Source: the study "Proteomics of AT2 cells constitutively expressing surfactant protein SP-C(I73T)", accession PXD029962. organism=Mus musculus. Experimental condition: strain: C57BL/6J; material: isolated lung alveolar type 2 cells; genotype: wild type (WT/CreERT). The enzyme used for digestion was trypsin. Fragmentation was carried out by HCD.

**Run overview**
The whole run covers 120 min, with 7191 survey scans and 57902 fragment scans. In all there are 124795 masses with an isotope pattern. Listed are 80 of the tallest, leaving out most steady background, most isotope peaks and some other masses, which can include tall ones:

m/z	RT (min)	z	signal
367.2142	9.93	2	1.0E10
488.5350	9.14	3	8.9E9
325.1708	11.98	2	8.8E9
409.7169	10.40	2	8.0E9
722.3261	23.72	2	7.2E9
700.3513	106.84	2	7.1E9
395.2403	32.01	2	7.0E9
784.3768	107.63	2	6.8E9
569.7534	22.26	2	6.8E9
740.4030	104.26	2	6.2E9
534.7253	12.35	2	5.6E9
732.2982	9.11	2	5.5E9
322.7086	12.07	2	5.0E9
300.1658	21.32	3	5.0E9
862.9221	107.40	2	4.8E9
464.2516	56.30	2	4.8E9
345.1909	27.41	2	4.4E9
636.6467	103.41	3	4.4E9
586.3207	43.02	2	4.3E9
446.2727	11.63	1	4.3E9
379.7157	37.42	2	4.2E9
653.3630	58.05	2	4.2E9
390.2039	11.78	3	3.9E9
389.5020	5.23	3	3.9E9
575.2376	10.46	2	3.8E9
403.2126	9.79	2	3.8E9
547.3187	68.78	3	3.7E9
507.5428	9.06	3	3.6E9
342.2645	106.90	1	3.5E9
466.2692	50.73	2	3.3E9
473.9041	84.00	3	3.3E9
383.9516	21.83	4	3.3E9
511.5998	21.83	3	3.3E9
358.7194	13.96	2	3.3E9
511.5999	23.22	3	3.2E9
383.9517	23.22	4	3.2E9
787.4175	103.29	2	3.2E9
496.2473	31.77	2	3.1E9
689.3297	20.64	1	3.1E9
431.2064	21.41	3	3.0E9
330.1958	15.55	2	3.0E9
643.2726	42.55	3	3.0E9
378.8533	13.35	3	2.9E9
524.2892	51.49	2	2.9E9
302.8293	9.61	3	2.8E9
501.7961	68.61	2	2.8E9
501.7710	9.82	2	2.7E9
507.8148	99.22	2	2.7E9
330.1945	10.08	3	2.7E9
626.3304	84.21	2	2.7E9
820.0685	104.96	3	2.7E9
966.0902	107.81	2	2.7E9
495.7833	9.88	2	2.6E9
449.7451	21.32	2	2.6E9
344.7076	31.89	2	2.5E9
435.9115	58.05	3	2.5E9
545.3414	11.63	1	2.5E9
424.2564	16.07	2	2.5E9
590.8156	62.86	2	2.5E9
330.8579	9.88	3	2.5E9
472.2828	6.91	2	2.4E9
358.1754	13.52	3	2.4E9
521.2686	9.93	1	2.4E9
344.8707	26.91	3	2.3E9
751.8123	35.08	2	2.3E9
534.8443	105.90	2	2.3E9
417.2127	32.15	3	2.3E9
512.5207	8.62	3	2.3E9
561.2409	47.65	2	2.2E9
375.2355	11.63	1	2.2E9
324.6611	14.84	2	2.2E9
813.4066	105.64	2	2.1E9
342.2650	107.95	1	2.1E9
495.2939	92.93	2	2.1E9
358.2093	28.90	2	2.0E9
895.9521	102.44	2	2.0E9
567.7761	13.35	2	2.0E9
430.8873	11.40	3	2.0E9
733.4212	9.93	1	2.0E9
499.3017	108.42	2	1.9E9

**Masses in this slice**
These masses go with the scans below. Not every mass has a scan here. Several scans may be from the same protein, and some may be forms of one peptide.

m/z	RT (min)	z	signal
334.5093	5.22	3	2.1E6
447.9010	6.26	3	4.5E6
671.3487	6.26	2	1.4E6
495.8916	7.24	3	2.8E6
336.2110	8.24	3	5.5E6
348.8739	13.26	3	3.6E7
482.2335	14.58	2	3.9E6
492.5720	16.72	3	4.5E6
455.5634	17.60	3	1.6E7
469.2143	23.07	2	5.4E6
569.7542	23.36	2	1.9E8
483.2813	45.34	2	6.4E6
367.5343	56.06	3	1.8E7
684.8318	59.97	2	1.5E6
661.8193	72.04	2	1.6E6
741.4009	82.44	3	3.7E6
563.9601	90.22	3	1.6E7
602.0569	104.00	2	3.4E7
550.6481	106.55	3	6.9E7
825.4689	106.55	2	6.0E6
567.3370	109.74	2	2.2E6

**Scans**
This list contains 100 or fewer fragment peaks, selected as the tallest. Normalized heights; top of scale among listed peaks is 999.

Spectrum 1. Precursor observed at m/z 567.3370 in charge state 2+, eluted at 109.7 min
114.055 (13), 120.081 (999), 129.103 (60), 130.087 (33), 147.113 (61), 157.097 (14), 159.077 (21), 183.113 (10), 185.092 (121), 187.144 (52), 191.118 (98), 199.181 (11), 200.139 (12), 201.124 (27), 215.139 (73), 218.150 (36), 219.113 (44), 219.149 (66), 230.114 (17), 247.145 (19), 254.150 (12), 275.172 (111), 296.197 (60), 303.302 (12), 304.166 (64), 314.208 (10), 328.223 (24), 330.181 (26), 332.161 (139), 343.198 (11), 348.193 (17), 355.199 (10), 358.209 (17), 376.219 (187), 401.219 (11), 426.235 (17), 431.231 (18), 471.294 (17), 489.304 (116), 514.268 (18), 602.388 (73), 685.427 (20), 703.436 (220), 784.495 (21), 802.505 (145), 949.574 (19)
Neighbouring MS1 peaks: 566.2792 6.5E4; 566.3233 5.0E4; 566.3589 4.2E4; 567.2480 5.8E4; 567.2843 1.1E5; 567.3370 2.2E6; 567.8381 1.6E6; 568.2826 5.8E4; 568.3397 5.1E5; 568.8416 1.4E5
Matched peaks:
  147.113 y1+ +K
  218.150 y2+ +A
  275.172 y3+ +G
  376.219 y4+ +T
  489.304 y5+ +L
  602.388 y6+ +L
  703.436 y7+ +T
  802.505 y8+ +V
  949.574 y9+ +F
  114.055 b1+ +(+42.01)-A
  185.092 b2+ +A
  332.161 b3+ +F
  431.231 b4+ +V
  129.103 y1-H2O+
  130.087 y1-NH3+
  200.139 y2-H2O+
  201.124 y2-NH3+
  358.209 y4-H2O+
  471.294 y5-H2O+
  685.427 y7-H2O+
  784.495 y8-H2O+
  514.268 b5-H2O+
  157.097 a2+
  304.166 a3+
  159.077 int TG
  187.144 int TL-CO
  191.118 int AF-CO
  215.139 int TL
  219.113 int AF
  219.149 int FV-CO
  230.114 int TGA
  247.145 int FV
  296.197 int VTL-H2O
  314.208 int VTL
  328.223 int TLL
  330.181 int FVT-H2O
  343.198 int LTGA
  348.193 int FVT
  120.081 immonium F
Suggested sequence: (+42.01)-AAFVTLLTGAK (confidence 0.90)

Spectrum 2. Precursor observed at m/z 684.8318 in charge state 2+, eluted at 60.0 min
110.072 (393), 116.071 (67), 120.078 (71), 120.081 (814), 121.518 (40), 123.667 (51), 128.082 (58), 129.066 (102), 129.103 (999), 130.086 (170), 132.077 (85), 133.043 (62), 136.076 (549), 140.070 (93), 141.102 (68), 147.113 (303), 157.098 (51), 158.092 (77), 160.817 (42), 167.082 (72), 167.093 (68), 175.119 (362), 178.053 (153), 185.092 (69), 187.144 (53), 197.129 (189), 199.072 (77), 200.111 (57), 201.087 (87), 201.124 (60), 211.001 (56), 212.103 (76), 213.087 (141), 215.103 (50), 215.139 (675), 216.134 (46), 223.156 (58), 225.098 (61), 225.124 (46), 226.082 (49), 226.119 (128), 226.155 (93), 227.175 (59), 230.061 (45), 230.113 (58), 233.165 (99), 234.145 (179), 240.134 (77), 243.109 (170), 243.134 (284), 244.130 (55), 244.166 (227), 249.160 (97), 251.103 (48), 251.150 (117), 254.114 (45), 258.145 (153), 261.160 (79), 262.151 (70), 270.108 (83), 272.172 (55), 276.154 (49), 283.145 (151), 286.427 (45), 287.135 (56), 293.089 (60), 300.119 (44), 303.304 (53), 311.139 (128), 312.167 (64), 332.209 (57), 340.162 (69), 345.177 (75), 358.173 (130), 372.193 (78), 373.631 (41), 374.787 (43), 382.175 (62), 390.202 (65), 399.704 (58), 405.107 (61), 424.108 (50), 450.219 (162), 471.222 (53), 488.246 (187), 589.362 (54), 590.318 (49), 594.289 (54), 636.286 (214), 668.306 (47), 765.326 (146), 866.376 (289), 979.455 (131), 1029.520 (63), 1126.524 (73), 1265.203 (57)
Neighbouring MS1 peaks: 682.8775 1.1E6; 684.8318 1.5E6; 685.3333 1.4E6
Matched peaks:
  147.113 y1+ +K
  234.145 y2+ +S
  450.219 y4+ +SE
  636.286 y6+ +GE
  765.326 y7+ +E
  866.376 y8+ +T
  979.455 y9+ +L
  1126.524 y10+ +F
  243.134 b2+ +EI
  390.202 b3+ +F
  129.103 y1-H2O+
  130.086 y1-NH3+
  216.134 y2-H2O+
  345.177 y3-H2O+
  225.124 b2-H2O+
  372.193 b3-H2O+
  215.139 a2+
  120.081 immonium F
Suggested sequence: EIFLTEGESESK (confidence 0.99)

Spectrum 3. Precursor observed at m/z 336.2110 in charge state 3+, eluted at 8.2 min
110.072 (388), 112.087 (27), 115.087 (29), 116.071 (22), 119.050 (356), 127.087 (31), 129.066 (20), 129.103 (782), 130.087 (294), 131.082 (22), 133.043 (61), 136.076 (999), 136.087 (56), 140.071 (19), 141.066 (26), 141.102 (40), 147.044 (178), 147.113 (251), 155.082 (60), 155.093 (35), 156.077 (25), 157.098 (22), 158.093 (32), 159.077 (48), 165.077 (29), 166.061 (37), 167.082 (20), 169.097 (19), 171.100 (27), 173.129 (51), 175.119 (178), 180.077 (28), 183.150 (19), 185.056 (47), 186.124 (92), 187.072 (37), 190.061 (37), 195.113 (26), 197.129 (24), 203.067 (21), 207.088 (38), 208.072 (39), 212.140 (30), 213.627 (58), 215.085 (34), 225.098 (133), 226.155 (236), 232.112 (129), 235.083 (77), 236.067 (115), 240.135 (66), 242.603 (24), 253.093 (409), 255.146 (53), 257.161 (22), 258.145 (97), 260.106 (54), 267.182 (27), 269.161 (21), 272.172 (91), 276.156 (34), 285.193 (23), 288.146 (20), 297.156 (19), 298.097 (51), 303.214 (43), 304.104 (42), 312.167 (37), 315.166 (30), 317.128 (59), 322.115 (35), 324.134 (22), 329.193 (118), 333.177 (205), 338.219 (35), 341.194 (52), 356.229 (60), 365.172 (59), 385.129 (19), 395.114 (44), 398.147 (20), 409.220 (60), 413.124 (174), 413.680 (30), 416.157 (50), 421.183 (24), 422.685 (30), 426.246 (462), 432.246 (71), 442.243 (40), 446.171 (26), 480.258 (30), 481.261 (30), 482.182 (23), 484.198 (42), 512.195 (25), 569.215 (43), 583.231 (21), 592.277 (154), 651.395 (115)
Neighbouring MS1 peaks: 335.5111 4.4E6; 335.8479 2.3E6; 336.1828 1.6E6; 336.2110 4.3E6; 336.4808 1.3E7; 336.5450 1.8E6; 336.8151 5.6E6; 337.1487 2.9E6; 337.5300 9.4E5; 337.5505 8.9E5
Matched peaks:
  175.119 y1+ +R
  272.172 y2+ +P
  329.193 y3+ +G
  426.246 y4+ +P
  213.627 y4++
  651.395 y6+ +PK
  129.066 b2+ +AG
  257.161 b3+ +K
  356.229 b4+ +V
  158.093 y1-NH3+
  255.146 y2-NH3+
  312.167 y3-NH3+
  409.220 y4-NH3+
  269.161 y5-NH3++
  240.135 b3-NH3+
  338.219 b4-H2O+
  112.087 immonium R-NH3
Suggested sequence: AGKVPKPGPR (confidence 0.99)

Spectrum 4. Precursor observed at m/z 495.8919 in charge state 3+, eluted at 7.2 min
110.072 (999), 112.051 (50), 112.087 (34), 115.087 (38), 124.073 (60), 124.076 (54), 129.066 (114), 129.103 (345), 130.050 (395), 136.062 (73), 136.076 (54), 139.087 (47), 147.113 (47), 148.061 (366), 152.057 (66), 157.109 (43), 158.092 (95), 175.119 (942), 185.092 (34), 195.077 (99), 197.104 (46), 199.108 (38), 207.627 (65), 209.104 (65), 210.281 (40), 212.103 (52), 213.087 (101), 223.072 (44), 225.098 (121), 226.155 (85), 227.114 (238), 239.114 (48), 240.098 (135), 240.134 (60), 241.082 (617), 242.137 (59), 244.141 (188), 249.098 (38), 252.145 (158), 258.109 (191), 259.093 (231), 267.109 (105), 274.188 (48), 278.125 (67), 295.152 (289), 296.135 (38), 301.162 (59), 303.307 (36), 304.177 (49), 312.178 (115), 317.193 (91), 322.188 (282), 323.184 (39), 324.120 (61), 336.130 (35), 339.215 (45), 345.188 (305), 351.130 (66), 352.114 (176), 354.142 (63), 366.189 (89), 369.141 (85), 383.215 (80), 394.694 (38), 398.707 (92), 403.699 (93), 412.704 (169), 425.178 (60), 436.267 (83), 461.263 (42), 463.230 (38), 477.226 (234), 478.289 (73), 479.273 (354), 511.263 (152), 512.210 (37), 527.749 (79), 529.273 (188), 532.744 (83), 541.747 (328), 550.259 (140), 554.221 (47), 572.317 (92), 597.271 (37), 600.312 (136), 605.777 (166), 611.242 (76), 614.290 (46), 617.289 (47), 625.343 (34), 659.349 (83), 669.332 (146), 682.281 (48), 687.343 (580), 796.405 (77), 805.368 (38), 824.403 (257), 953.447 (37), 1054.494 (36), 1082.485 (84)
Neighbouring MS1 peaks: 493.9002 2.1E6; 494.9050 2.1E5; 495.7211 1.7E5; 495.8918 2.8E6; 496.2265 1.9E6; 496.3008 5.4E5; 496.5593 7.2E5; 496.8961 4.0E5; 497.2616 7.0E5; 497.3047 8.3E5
Matched peaks:
  148.061 y1+ +E
  244.141 b2+ +SR
  345.188 b3+ +T
  529.273 b5+ +PS
  600.312 b6+ +A
  687.343 b7+ +S
  824.403 b8+ +H
  412.704 b8++
  953.447 b9+ +E
  477.226 b9++
  1082.485 b10+ +E
  541.747 b10++
  605.777 b11++ +Q
  130.050 y1-H2O+
  258.109 y2-H2O+
  259.093 y2-NH3+
  227.114 b2-NH3+
  511.263 b5-H2O+
  669.332 b7-H2O+
  403.699 b8-H2O++
  532.744 b10-H2O++
  317.193 a3+
  572.317 a6+
  659.349 a7+
  796.405 a8+
  1054.494 a10+
  185.092 int PS
  197.104 int SH-CO
  199.108 int TP
  225.098 int SH
  239.114 int HE-CO
  249.098 int HE-H2O
  267.109 int HE
  278.125 int ASH-H2O
  296.135 int ASH
  336.130 int SHE-H2O
  354.142 int SHE
  425.178 int ASHE
  110.072 immonium H
  112.087 immonium R-NH3
Suggested sequence: SRTPSASHEEQQE (confidence 0.99)

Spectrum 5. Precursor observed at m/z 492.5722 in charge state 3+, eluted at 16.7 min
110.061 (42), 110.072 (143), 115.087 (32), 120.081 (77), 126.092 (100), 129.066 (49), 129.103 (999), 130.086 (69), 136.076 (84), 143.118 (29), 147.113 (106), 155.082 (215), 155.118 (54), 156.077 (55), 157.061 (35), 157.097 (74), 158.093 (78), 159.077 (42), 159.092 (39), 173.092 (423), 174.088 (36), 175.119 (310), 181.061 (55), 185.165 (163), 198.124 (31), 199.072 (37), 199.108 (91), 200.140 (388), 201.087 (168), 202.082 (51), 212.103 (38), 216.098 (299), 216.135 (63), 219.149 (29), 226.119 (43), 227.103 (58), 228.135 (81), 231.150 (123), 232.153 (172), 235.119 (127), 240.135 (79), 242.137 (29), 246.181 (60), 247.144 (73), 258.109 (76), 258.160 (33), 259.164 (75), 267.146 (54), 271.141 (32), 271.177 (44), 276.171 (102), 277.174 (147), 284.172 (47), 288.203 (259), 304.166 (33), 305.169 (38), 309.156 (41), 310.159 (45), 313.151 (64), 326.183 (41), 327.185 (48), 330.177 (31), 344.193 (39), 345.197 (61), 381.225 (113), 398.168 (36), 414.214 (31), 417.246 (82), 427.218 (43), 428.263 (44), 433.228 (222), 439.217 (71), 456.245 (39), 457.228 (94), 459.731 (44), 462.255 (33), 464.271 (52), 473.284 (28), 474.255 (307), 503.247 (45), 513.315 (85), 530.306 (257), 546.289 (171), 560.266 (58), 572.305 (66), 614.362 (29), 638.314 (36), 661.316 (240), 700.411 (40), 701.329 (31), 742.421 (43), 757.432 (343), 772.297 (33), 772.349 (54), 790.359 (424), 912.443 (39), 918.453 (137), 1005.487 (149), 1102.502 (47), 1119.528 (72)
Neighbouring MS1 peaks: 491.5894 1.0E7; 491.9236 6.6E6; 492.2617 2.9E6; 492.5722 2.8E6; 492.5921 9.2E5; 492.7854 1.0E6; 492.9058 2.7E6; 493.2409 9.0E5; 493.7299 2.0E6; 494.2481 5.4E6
Matched peaks:
  175.119 y1+ +R
  288.203 y2+ +L
  417.246 y3+ +E
  546.289 y4+ +E
  661.316 y5+ +D
  790.359 y6+ +E
  918.453 y7+ +K
  459.731 y7++
  1005.487 y8+ +S
  503.247 y8++
  1119.528 y9+ +N
  560.266 y9++
  638.314 y11++ +GV
  201.087 b2+ +AE
  258.109 b3+ +G
  158.093 y1-NH3+
  271.177 y2-NH3+
  772.349 y6-H2O+
  1102.502 y9-NH3+
  173.092 a2+
  271.141 int GVN
  330.177 int NSK
Suggested sequence: AEGVNSKEDEELR (confidence 0.99)

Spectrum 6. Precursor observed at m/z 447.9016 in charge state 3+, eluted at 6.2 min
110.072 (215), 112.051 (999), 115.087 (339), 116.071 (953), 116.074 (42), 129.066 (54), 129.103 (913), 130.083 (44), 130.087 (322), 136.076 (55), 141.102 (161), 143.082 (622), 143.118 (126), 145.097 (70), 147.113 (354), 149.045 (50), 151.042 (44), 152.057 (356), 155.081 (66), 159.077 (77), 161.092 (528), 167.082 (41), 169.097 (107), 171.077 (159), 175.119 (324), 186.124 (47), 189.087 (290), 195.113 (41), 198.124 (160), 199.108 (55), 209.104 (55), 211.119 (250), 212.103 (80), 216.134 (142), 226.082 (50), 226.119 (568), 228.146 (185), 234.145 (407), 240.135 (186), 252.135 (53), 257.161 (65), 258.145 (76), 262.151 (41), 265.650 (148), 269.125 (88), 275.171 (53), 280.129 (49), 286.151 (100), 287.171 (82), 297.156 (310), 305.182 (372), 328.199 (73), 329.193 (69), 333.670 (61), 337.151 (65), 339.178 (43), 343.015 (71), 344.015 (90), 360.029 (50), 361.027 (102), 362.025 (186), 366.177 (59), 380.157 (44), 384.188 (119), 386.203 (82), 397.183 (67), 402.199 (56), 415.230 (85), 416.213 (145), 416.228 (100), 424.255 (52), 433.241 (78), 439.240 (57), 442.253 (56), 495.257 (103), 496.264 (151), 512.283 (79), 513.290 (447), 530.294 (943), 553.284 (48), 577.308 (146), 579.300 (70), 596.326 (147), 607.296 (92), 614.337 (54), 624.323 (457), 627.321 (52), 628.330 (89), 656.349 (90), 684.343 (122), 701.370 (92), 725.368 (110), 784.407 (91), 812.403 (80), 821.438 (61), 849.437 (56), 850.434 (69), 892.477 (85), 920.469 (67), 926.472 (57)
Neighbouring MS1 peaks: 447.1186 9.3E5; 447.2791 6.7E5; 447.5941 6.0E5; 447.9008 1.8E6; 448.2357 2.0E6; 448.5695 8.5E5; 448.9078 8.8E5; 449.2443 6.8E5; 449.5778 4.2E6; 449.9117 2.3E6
Matched peaks:
  147.113 y1+ +K
  234.145 y2+ +S
  305.182 y3+ +A
  433.241 y4+ +Q
  530.294 y5+ +P
  265.650 y5++
  926.472 y9+
  577.308 y11++ +AR
  189.087 b2+ +ST
  416.228 b4+ +AR
  627.321 b6+ +PN
  684.343 b7+ +G
  812.403 b8+ +Q
  129.103 y1-H2O+
  130.087 y1-NH3+
  216.134 y2-H2O+
  287.171 y3-H2O+
  415.230 y4-H2O+
  416.213 y4-NH3+
  512.283 y5-H2O+
  171.077 b2-H2O+
  333.670 b7-H2O++
  161.092 a2+
  656.349 a7+
  784.407 a8+
  269.125 int PNG
  297.156 int PQA
  329.193 int TAR
  384.188 int PQAS
  397.183 int PNGQ
  439.240 int ARPN
Suggested sequence: STARPNGQPQASK (confidence 0.99)

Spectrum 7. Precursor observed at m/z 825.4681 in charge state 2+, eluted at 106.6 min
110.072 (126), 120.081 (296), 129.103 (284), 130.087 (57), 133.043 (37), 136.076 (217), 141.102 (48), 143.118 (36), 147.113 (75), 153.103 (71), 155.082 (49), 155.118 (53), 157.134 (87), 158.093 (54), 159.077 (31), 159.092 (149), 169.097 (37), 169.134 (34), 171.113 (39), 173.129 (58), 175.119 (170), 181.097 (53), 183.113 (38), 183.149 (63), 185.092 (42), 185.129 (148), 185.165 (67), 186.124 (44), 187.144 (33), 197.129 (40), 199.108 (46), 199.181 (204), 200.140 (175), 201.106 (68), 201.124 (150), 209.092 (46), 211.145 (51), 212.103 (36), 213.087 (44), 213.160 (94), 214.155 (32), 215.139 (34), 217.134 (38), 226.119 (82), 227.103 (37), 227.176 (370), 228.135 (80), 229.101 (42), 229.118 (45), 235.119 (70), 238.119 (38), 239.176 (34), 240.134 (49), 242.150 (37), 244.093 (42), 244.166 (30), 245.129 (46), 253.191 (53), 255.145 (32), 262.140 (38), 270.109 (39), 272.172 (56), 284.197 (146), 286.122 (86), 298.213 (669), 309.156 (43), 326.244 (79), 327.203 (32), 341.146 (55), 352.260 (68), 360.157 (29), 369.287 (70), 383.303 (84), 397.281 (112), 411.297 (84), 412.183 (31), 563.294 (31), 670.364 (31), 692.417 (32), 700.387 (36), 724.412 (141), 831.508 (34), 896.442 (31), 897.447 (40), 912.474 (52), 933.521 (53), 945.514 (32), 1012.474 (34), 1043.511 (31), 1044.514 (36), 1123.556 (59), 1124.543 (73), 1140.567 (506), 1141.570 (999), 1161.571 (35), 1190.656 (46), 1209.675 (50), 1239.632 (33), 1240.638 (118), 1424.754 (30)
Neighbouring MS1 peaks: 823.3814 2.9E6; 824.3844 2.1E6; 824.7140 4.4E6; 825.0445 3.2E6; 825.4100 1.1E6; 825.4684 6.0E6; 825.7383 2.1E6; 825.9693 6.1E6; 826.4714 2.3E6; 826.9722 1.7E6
Matched peaks:
  175.119 y1+ +R
  724.412 y6+
  912.474 y8+ +GM
  1043.511 y9+ +M
  1140.567 y10+ +P
  1239.632 y11+ +V
  227.176 b2+ +LL
  298.213 b3+ +A
  411.297 b4+ +L
  158.093 y1-NH3+
  199.181 a2+
  383.303 a4+
  284.197 int ALV
  286.122 int PMG
  397.281 int LALV
  110.072 immonium H
  1044.514 y9+ 13C
Suggested sequence: LLALVPMGMPHTITR (confidence 0.99)

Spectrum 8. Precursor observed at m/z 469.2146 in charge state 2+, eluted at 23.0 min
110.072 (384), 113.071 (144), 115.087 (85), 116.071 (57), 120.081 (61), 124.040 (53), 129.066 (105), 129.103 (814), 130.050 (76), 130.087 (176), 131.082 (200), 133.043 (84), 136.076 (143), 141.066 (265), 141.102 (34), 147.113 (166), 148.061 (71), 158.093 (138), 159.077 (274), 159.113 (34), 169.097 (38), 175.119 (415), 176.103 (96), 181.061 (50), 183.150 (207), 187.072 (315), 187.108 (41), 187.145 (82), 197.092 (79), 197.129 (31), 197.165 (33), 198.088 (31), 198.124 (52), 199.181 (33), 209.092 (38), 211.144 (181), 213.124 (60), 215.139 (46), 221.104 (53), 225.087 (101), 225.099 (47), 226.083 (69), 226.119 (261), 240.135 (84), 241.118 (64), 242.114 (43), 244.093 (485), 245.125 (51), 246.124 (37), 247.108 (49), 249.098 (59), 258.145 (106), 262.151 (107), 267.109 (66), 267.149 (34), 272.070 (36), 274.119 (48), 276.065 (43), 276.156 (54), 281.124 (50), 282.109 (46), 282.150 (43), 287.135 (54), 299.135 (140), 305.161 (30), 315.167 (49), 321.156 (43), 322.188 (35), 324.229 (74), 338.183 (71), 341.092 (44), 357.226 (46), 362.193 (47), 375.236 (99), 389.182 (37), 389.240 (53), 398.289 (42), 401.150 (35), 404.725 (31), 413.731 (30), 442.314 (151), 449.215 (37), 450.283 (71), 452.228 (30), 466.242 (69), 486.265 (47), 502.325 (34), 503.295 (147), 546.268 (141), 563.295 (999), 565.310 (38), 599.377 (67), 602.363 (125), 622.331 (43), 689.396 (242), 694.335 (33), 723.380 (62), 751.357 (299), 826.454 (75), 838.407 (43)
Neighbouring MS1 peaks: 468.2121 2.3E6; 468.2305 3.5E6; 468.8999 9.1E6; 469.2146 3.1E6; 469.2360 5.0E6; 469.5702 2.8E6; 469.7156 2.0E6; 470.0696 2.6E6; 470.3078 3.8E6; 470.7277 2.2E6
Matched peaks:
  175.119 y1+ +R
  338.183 y2+ +Y
  466.242 y3+ +Q
  563.295 y4+ +P
  282.150 y4++
  694.335 y5+ +M
  751.357 y6+ +G
  187.072 b2+ +GE
  244.093 b3+ +G
  158.093 y1-NH3+
  321.156 y2-NH3+
  449.215 y3-NH3+
  546.268 y4-NH3+
  226.083 b3-H2O+
  159.077 a2+
  389.182 int PQY
  136.076 immonium Y
Suggested sequence: GEGMPQYR (confidence 0.99)

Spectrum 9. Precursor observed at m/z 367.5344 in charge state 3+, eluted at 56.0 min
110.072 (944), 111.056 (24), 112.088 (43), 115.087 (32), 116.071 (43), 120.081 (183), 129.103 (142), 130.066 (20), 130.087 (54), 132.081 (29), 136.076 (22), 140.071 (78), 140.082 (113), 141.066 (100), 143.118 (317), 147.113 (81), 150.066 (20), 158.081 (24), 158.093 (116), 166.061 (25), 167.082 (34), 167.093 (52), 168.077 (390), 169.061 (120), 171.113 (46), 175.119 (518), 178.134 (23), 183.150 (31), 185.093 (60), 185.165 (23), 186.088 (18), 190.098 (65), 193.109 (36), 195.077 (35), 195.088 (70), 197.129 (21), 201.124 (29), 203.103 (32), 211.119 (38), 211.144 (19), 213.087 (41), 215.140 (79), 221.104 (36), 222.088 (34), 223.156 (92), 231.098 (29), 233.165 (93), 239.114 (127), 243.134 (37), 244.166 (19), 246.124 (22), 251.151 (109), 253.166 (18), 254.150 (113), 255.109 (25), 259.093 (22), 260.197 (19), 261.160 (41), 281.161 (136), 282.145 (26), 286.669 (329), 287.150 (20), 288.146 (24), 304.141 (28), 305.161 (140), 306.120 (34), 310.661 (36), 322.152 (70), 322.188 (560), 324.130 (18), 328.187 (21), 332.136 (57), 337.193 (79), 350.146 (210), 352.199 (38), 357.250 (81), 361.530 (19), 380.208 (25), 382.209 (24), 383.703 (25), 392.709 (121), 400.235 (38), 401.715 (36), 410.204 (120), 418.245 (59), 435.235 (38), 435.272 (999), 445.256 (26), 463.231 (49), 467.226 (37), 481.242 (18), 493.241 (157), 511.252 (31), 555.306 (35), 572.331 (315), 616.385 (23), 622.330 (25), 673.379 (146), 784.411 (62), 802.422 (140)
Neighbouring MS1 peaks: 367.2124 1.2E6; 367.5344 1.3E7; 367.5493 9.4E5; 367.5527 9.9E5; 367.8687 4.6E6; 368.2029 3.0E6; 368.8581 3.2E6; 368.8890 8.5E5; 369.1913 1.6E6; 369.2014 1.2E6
Matched peaks:
  175.119 y1+ +R
  322.188 y2+ +F
  435.272 y3+ +L
  572.331 y4+ +H
  286.669 y4++
  673.379 y5+ +T
  337.193 y5++
  802.422 y6+ +E
  401.715 y6++
  186.088 b2+ +QG
  305.161 y2-NH3+
  418.245 y3-NH3+
  555.306 y4-NH3+
  328.187 y5-H2O++
  784.411 y6-H2O+
  392.709 y6-H2O++
  168.077 b2-H2O+
  169.061 b2-NH3+
  281.161 b3-H2O+
  282.145 b3-NH3+
  410.204 b4-H2O+
  511.252 b5-H2O+
  158.093 a2+
  361.530 parent-H2O+++
  143.118 int GI-CO
  171.113 int GI
  203.103 int ET-CO
  211.119 int TH-CO
  213.087 int ET-H2O
  215.140 int IE-CO
  221.104 int TH-H2O
  223.156 int HL-CO
  231.098 int ET
  233.165 int LF-CO
  239.114 int TH
  243.134 int IE
  251.151 int HL
  261.160 int LF
  352.199 int THL
  481.242 int IETH
  110.072 immonium H
  112.088 immonium R-NH3
  120.081 immonium F
Suggested sequence: QGIETHLFR (confidence 0.99)

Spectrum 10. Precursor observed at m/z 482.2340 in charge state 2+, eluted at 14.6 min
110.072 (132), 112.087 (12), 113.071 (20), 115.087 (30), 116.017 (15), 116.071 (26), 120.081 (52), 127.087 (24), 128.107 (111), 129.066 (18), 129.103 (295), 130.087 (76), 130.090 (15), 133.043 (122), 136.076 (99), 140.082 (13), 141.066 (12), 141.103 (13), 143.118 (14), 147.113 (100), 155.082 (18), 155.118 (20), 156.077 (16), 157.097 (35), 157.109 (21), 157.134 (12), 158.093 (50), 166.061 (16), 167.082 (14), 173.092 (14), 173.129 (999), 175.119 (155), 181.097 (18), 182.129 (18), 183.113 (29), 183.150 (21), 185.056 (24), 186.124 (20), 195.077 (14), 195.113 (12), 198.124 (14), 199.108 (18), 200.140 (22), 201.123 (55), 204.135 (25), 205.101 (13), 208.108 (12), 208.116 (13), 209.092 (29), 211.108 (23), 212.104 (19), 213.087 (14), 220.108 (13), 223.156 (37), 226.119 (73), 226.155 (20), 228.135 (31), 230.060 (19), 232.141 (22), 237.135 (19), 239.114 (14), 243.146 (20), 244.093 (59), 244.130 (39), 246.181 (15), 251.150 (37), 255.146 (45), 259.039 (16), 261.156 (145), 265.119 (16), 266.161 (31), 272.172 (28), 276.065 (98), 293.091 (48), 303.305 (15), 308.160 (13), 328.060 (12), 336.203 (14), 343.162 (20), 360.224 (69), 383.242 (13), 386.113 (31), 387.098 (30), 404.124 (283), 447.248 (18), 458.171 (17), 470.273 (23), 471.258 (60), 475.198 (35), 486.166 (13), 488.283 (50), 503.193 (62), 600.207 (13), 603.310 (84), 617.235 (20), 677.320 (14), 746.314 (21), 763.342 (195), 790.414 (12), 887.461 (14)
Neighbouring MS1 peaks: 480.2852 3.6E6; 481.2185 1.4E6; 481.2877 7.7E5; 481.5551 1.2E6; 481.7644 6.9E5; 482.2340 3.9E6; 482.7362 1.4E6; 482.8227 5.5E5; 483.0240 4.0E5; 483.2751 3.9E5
Matched peaks:
  147.113 y1+ +K
  261.156 y2+ +N
  360.224 y3+ +V
  488.283 y4+ +Q
  603.310 y5+ +D
  763.342 y6+ +C(+57.02)
  201.123 b2+ +SI
  129.103 y1-H2O+
  130.087 y1-NH3+
  243.146 y2-H2O+
  244.130 y2-NH3+
  470.273 y4-H2O+
  471.258 y4-NH3+
  746.314 y6-NH3+
  183.113 b2-H2O+
  458.171 b4-H2O+
  173.129 a2+
  343.162 int DQV
  404.124 int C(+57.02)DQ
  503.193 int C(+57.02)DQV
  133.043 immonium C(cam)
Suggested sequence: SIC(+57.02)DQVNK (confidence 0.99)

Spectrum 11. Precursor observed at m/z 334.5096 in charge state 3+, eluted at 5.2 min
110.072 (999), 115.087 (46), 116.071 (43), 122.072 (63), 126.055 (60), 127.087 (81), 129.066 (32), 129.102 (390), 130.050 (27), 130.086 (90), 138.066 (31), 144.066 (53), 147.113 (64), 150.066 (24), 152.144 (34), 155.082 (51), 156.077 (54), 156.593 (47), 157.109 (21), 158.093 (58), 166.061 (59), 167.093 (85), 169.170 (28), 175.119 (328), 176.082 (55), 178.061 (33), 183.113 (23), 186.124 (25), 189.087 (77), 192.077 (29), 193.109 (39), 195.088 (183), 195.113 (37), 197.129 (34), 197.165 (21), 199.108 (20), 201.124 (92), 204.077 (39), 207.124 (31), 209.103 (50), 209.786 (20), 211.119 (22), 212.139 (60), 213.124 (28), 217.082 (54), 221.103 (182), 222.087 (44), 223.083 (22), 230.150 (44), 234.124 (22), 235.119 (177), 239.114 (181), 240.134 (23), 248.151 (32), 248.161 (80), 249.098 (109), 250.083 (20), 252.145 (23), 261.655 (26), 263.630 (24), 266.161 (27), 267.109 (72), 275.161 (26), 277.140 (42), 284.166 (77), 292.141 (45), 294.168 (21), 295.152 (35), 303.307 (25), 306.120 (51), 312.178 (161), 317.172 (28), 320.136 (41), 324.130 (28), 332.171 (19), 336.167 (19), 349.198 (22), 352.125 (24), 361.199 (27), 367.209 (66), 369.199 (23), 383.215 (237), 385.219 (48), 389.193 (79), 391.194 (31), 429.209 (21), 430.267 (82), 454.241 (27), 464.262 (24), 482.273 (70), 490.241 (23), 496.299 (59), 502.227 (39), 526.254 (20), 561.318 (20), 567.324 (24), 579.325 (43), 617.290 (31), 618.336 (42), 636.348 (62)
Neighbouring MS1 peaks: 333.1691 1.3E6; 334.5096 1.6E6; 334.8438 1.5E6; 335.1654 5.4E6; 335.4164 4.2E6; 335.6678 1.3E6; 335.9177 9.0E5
Matched peaks:
  147.113 y1+ +K
  248.161 y2+ +T
  385.219 y3+ +H
  482.273 y4+ +P
  579.325 y5+ +P
  636.348 y6+ +G
  129.102 y1-H2O+
  130.086 y1-NH3+
  230.150 y2-H2O+
  116.071 y2-NH3++
  367.209 y3-H2O+
  464.262 y4-H2O+
  561.318 y5-H2O+
  618.336 y6-H2O+
  201.124 a2+
  292.141 int HGP
  306.120 int EHG-H2O
  324.130 int EHG
  332.171 int PPH
  336.167 int PHT
  389.193 int HGPP
  110.072 immonium H
Suggested sequence: VEHGPPHTK (confidence 0.90)

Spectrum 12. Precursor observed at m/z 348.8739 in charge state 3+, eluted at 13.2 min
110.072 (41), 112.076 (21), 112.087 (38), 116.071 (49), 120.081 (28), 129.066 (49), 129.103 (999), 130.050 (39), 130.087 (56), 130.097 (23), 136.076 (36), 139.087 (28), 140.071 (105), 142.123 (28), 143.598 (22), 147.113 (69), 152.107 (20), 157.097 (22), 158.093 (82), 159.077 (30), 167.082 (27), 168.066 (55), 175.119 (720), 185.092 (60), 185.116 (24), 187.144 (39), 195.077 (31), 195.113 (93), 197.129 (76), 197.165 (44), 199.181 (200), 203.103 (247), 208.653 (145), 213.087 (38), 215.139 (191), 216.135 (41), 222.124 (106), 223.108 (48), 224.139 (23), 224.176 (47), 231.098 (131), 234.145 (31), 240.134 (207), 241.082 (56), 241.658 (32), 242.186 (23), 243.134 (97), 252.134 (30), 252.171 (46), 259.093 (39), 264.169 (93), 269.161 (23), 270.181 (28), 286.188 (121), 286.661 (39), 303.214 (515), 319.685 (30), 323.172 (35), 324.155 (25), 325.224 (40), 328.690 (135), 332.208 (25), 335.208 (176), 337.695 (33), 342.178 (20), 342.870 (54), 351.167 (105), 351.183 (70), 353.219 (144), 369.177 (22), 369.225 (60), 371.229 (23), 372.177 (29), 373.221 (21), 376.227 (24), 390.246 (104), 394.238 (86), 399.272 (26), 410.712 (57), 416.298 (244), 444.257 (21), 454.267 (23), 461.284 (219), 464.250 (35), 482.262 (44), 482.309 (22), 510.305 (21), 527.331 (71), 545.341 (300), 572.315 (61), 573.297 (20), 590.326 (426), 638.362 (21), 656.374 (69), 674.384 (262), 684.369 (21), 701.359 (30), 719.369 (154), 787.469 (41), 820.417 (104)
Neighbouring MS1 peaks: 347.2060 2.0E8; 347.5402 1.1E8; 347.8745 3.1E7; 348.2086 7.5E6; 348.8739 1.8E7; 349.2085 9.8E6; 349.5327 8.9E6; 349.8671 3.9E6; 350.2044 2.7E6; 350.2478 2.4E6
Matched peaks:
  175.119 y1+ +R
  303.214 y2+ +K
  416.298 y3+ +L
  208.653 y3++
  545.341 y4+ +E
  674.384 y5+ +E
  337.695 y5++
  787.469 y6+ +L
  394.238 y6++
  371.229 b3+ +EKL
  158.093 y1-NH3+
  286.188 y2-NH3+
  143.598 y2-NH3++
  399.272 y3-NH3+
  527.331 y4-H2O+
  264.169 y4-H2O++
  656.374 y5-H2O+
  328.690 y5-H2O++
  240.134 b2-H2O+
  353.219 b3-H2O+
  482.262 b4-H2O+
  342.870 parent-H2O+++
  372.177 int LEE
  112.087 immonium R-NH3
Suggested sequence: EKLEELKR (confidence 0.90)

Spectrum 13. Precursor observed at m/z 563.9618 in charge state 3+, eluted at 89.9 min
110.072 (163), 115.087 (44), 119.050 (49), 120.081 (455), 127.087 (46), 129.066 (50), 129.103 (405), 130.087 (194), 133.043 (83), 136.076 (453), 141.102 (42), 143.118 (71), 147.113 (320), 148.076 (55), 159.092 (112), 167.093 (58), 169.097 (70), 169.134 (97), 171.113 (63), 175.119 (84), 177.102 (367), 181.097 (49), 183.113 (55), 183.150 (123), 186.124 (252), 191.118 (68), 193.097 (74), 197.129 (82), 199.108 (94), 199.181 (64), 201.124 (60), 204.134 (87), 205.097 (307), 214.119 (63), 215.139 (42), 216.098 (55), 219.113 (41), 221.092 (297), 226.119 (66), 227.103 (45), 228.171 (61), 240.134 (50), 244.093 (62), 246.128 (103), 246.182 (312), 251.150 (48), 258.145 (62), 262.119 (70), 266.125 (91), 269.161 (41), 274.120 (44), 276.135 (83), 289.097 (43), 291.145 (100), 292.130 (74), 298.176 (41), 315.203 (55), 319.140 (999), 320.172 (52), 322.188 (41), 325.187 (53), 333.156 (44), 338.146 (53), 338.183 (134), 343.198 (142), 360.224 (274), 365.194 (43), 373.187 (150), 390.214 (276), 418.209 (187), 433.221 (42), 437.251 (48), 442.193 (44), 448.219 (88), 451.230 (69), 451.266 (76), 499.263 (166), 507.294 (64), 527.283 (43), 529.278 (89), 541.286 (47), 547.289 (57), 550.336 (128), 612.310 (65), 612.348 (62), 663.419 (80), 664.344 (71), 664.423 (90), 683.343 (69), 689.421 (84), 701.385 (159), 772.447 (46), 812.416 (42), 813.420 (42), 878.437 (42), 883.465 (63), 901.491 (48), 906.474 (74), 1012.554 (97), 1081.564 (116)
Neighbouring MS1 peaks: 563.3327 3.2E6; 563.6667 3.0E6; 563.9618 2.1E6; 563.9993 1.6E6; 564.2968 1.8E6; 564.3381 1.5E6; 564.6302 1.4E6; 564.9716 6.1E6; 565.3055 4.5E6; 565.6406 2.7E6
Matched peaks:
  147.113 y1+ +K
  204.134 y2+ +G
  612.310 y5+ +H(+57.02)VD
  683.343 y6+ +A
  883.465 y8+ +TV
  1081.564 y10+ +PT
  541.286 y10++
  221.092 b2+ +YG
  292.130 b3+ +A
  129.103 y1-H2O+
  130.087 y1-NH3+
  186.124 y2-H2O+
  274.120 b3-H2O+
  193.097 a2+
  276.135 int GAF
  333.156 int GAFG
  365.194 int VAH(+57.02)
  664.344 int PTTVAH(+57.02)
  110.072 immonium H
  120.081 immonium F
  136.076 immonium Y
Suggested sequence: YGAFGLPTTVAH(+57.02)VDGK (confidence 0.70)

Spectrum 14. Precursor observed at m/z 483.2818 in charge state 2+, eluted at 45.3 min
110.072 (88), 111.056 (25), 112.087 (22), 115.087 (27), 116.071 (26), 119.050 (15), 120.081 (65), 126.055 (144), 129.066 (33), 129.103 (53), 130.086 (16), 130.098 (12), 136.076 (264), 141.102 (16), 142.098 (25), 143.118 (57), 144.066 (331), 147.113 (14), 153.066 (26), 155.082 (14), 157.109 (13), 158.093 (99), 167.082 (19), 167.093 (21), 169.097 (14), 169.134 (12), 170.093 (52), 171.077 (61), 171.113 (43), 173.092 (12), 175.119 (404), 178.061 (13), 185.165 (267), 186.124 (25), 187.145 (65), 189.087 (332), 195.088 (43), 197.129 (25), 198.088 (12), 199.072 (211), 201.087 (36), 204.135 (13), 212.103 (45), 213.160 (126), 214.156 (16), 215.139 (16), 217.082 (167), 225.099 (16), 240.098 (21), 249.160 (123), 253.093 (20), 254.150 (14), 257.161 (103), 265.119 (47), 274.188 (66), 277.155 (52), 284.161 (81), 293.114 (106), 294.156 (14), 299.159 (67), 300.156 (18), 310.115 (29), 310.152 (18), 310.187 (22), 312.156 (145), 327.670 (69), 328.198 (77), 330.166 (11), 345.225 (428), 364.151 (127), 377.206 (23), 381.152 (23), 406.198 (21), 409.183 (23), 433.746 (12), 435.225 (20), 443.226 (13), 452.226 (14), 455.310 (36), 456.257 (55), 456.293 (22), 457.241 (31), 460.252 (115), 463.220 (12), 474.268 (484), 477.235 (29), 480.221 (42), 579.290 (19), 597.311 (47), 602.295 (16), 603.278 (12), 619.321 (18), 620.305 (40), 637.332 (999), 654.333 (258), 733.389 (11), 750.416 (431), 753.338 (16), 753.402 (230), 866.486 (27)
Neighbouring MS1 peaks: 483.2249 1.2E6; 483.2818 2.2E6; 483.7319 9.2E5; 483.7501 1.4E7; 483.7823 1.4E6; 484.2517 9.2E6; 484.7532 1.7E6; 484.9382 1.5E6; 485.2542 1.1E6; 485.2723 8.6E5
Matched peaks:
  175.119 y1+ +R
  274.188 y2+ +V
  345.225 y3+ +A
  460.252 y4+ +D
  597.311 y5+ +H
  299.159 y5++
  654.333 y6+ +G
  327.670 y6++
  753.402 y7+ +V
  377.206 y7++
  866.486 y8+ +L
  433.746 y8++
  213.160 b2+ +VL
  157.109 y1-H2O+
  158.093 y1-NH3+
  257.161 y2-NH3+
  328.198 y3-NH3+
  443.226 y4-NH3+
  185.165 a2+
  294.156 int VGH
  310.115 int GHD
  381.152 int GHDA
  409.183 int VGHD
  110.072 immonium H
  112.087 immonium R-NH3
Suggested sequence: VLVGHDAVR (confidence 0.99)

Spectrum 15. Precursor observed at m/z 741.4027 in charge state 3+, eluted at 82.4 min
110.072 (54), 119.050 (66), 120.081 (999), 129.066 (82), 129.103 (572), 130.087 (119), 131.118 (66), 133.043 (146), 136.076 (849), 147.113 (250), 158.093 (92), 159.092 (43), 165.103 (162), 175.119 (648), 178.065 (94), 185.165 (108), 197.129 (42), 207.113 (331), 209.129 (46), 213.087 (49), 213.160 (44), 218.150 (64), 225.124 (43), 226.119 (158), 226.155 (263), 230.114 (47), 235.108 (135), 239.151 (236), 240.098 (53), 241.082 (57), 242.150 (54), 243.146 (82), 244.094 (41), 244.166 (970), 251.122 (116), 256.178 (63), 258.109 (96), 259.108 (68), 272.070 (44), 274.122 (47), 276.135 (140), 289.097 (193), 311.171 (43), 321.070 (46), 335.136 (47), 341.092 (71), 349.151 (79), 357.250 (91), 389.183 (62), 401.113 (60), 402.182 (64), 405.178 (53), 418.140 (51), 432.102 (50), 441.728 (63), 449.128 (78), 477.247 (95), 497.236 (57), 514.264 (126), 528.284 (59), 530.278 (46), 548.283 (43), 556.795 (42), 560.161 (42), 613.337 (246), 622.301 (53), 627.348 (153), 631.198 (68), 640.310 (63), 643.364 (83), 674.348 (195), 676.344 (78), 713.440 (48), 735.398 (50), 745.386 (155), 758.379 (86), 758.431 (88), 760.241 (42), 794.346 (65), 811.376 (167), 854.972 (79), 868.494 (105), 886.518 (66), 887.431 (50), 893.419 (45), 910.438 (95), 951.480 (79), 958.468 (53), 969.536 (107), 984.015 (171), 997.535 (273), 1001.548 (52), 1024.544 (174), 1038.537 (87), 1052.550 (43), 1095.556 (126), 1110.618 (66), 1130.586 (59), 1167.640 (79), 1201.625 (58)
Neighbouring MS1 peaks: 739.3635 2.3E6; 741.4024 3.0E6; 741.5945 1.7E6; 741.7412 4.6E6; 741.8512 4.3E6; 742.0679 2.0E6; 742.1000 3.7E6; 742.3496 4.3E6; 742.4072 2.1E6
Matched peaks:
  175.119 y1+ +R
  674.348 y6+
  745.386 y7+ +A
  528.284 y10++ +PGR
  556.795 y11++ +G
  613.337 y12++ +L
  854.972 y16++
  984.015 y18++ +EE
  256.178 b2+ +VR
  514.264 b4+ +EE
  627.348 b5+ +L
  868.494 b7+ +IQ
  997.535 b8+ +E
  1110.618 b9+ +L
  1167.640 b10+ +G
  1024.544 b19++
  158.093 y1-NH3+
  1038.537 y10-NH3+
  1095.556 y11-NH3+
  548.283 y11-NH3++
  239.151 b2-NH3+
  497.236 b4-NH3+
  969.536 a8+
  735.398 parent-H2O+++
Suggested sequence: VREELIQELGPGRAPSLSDR (confidence 0.99)

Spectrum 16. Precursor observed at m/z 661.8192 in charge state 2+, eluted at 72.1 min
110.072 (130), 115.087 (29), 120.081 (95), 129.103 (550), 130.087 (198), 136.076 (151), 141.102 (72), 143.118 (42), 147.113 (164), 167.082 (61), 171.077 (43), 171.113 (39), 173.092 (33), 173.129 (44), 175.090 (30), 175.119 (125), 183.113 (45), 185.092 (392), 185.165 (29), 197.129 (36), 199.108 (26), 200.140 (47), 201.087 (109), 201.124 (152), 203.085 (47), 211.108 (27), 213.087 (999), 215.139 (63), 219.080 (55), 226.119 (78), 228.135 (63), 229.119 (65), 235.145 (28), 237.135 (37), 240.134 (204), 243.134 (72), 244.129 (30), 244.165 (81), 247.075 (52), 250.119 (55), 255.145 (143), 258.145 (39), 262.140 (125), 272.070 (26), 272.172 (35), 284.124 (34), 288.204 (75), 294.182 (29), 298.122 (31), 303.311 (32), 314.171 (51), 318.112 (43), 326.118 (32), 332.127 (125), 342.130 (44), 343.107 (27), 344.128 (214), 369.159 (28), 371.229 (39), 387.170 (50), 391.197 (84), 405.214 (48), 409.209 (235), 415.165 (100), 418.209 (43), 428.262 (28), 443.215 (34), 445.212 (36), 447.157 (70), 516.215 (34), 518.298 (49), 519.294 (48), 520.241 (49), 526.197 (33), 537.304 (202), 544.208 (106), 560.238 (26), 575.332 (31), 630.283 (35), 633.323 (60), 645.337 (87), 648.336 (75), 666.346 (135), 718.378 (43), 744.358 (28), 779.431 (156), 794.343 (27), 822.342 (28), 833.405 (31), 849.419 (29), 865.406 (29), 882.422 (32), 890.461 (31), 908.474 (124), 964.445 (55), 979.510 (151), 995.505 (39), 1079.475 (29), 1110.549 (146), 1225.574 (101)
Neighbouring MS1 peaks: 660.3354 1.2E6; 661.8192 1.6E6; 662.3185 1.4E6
Matched peaks:
  147.113 y1+ +K
  262.140 y2+ +D
  409.209 y3+ +F
  537.304 y4+ +K
  666.346 y5+ +E
  779.431 y6+ +I
  908.474 y7+ +E
  979.510 y8+ +A
  1110.549 y9+ +M
  1225.574 y10+ +D
  213.087 b2+ +PD
  344.128 b3+ +M
  415.165 b4+ +A
  544.208 b5+ +E
  129.103 y1-H2O+
  130.087 y1-NH3+
  244.129 y2-H2O+
  391.197 y3-H2O+
  519.294 y4-H2O+
  648.336 y5-H2O+
  890.461 y7-H2O+
  326.118 b3-H2O+
  526.197 b5-H2O+
  185.092 a2+
  387.170 a4+
  516.215 a5+
  173.092 int AE-CO
  175.090 int MA-CO
  201.087 int AE
  203.085 int MA
  215.139 int EI-CO
  219.080 int DM-CO
  240.134 int EK-H2O
  243.134 int EI
  247.075 int DM
  258.145 int EK
  314.171 int AEI
  318.112 int DMA
  332.127 int MAE
  371.229 int IEK
  405.214 int EKF
  443.215 int AEIE
  445.212 int MAEI
  447.157 int DMAE
  518.298 int IEKF
  520.241 int EKFD
  120.081 immonium F
Suggested sequence: PDMAEIEKFDK (confidence 0.99)

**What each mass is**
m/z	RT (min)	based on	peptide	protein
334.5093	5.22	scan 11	VEHGPPHTK	Slc12a7
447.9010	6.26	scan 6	STARPNGQPQASK	Rab5b
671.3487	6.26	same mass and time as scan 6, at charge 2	STARPNGQPQASK	Rab5b
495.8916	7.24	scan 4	SRTPSASHEEQQE	Sgta
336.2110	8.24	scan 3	AGKVPKPGPR	Ndufv2
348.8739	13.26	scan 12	EKLEELKR	-
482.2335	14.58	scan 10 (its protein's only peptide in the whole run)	SIC(+57.02)DQVNK	Casp8 (rests on one peptide)
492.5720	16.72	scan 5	AEGVNSKEDEELR	Eif2b5
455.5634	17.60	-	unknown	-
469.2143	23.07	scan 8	GEGMPQYR	Dnaja2
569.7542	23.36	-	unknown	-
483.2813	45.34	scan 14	VLVGHDAVR	Cyp2s1
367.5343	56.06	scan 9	QGIETHLFR	Sntb1
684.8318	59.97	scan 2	EIFLTEGESESK	Spag17
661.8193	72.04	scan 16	PDMAEIEKFDK	Tmsb4x
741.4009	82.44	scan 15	VREELIQELGPGRAPSLSDR	Cyp2s1
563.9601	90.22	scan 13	YGAFGLPTTVAH(+57.02)VDGK (uncertain)	Gstk1, if the peptide is right
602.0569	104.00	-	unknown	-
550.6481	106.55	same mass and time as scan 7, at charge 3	LLALVPMGMPHTITR	Cyp2s1
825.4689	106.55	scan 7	LLALVPMGMPHTITR	Cyp2s1
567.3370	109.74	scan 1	(+42.01)-AAFVTLLTGAK	a variant or close relative of Akr1b8

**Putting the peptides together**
- Scans 7, 14 and 15: 3 peptides of Cytochrome P450 2S1 (Cyp2s1, Q9DBX6). These scans cover residues 81-89, 329-348 and 364-378 of its 501 residues.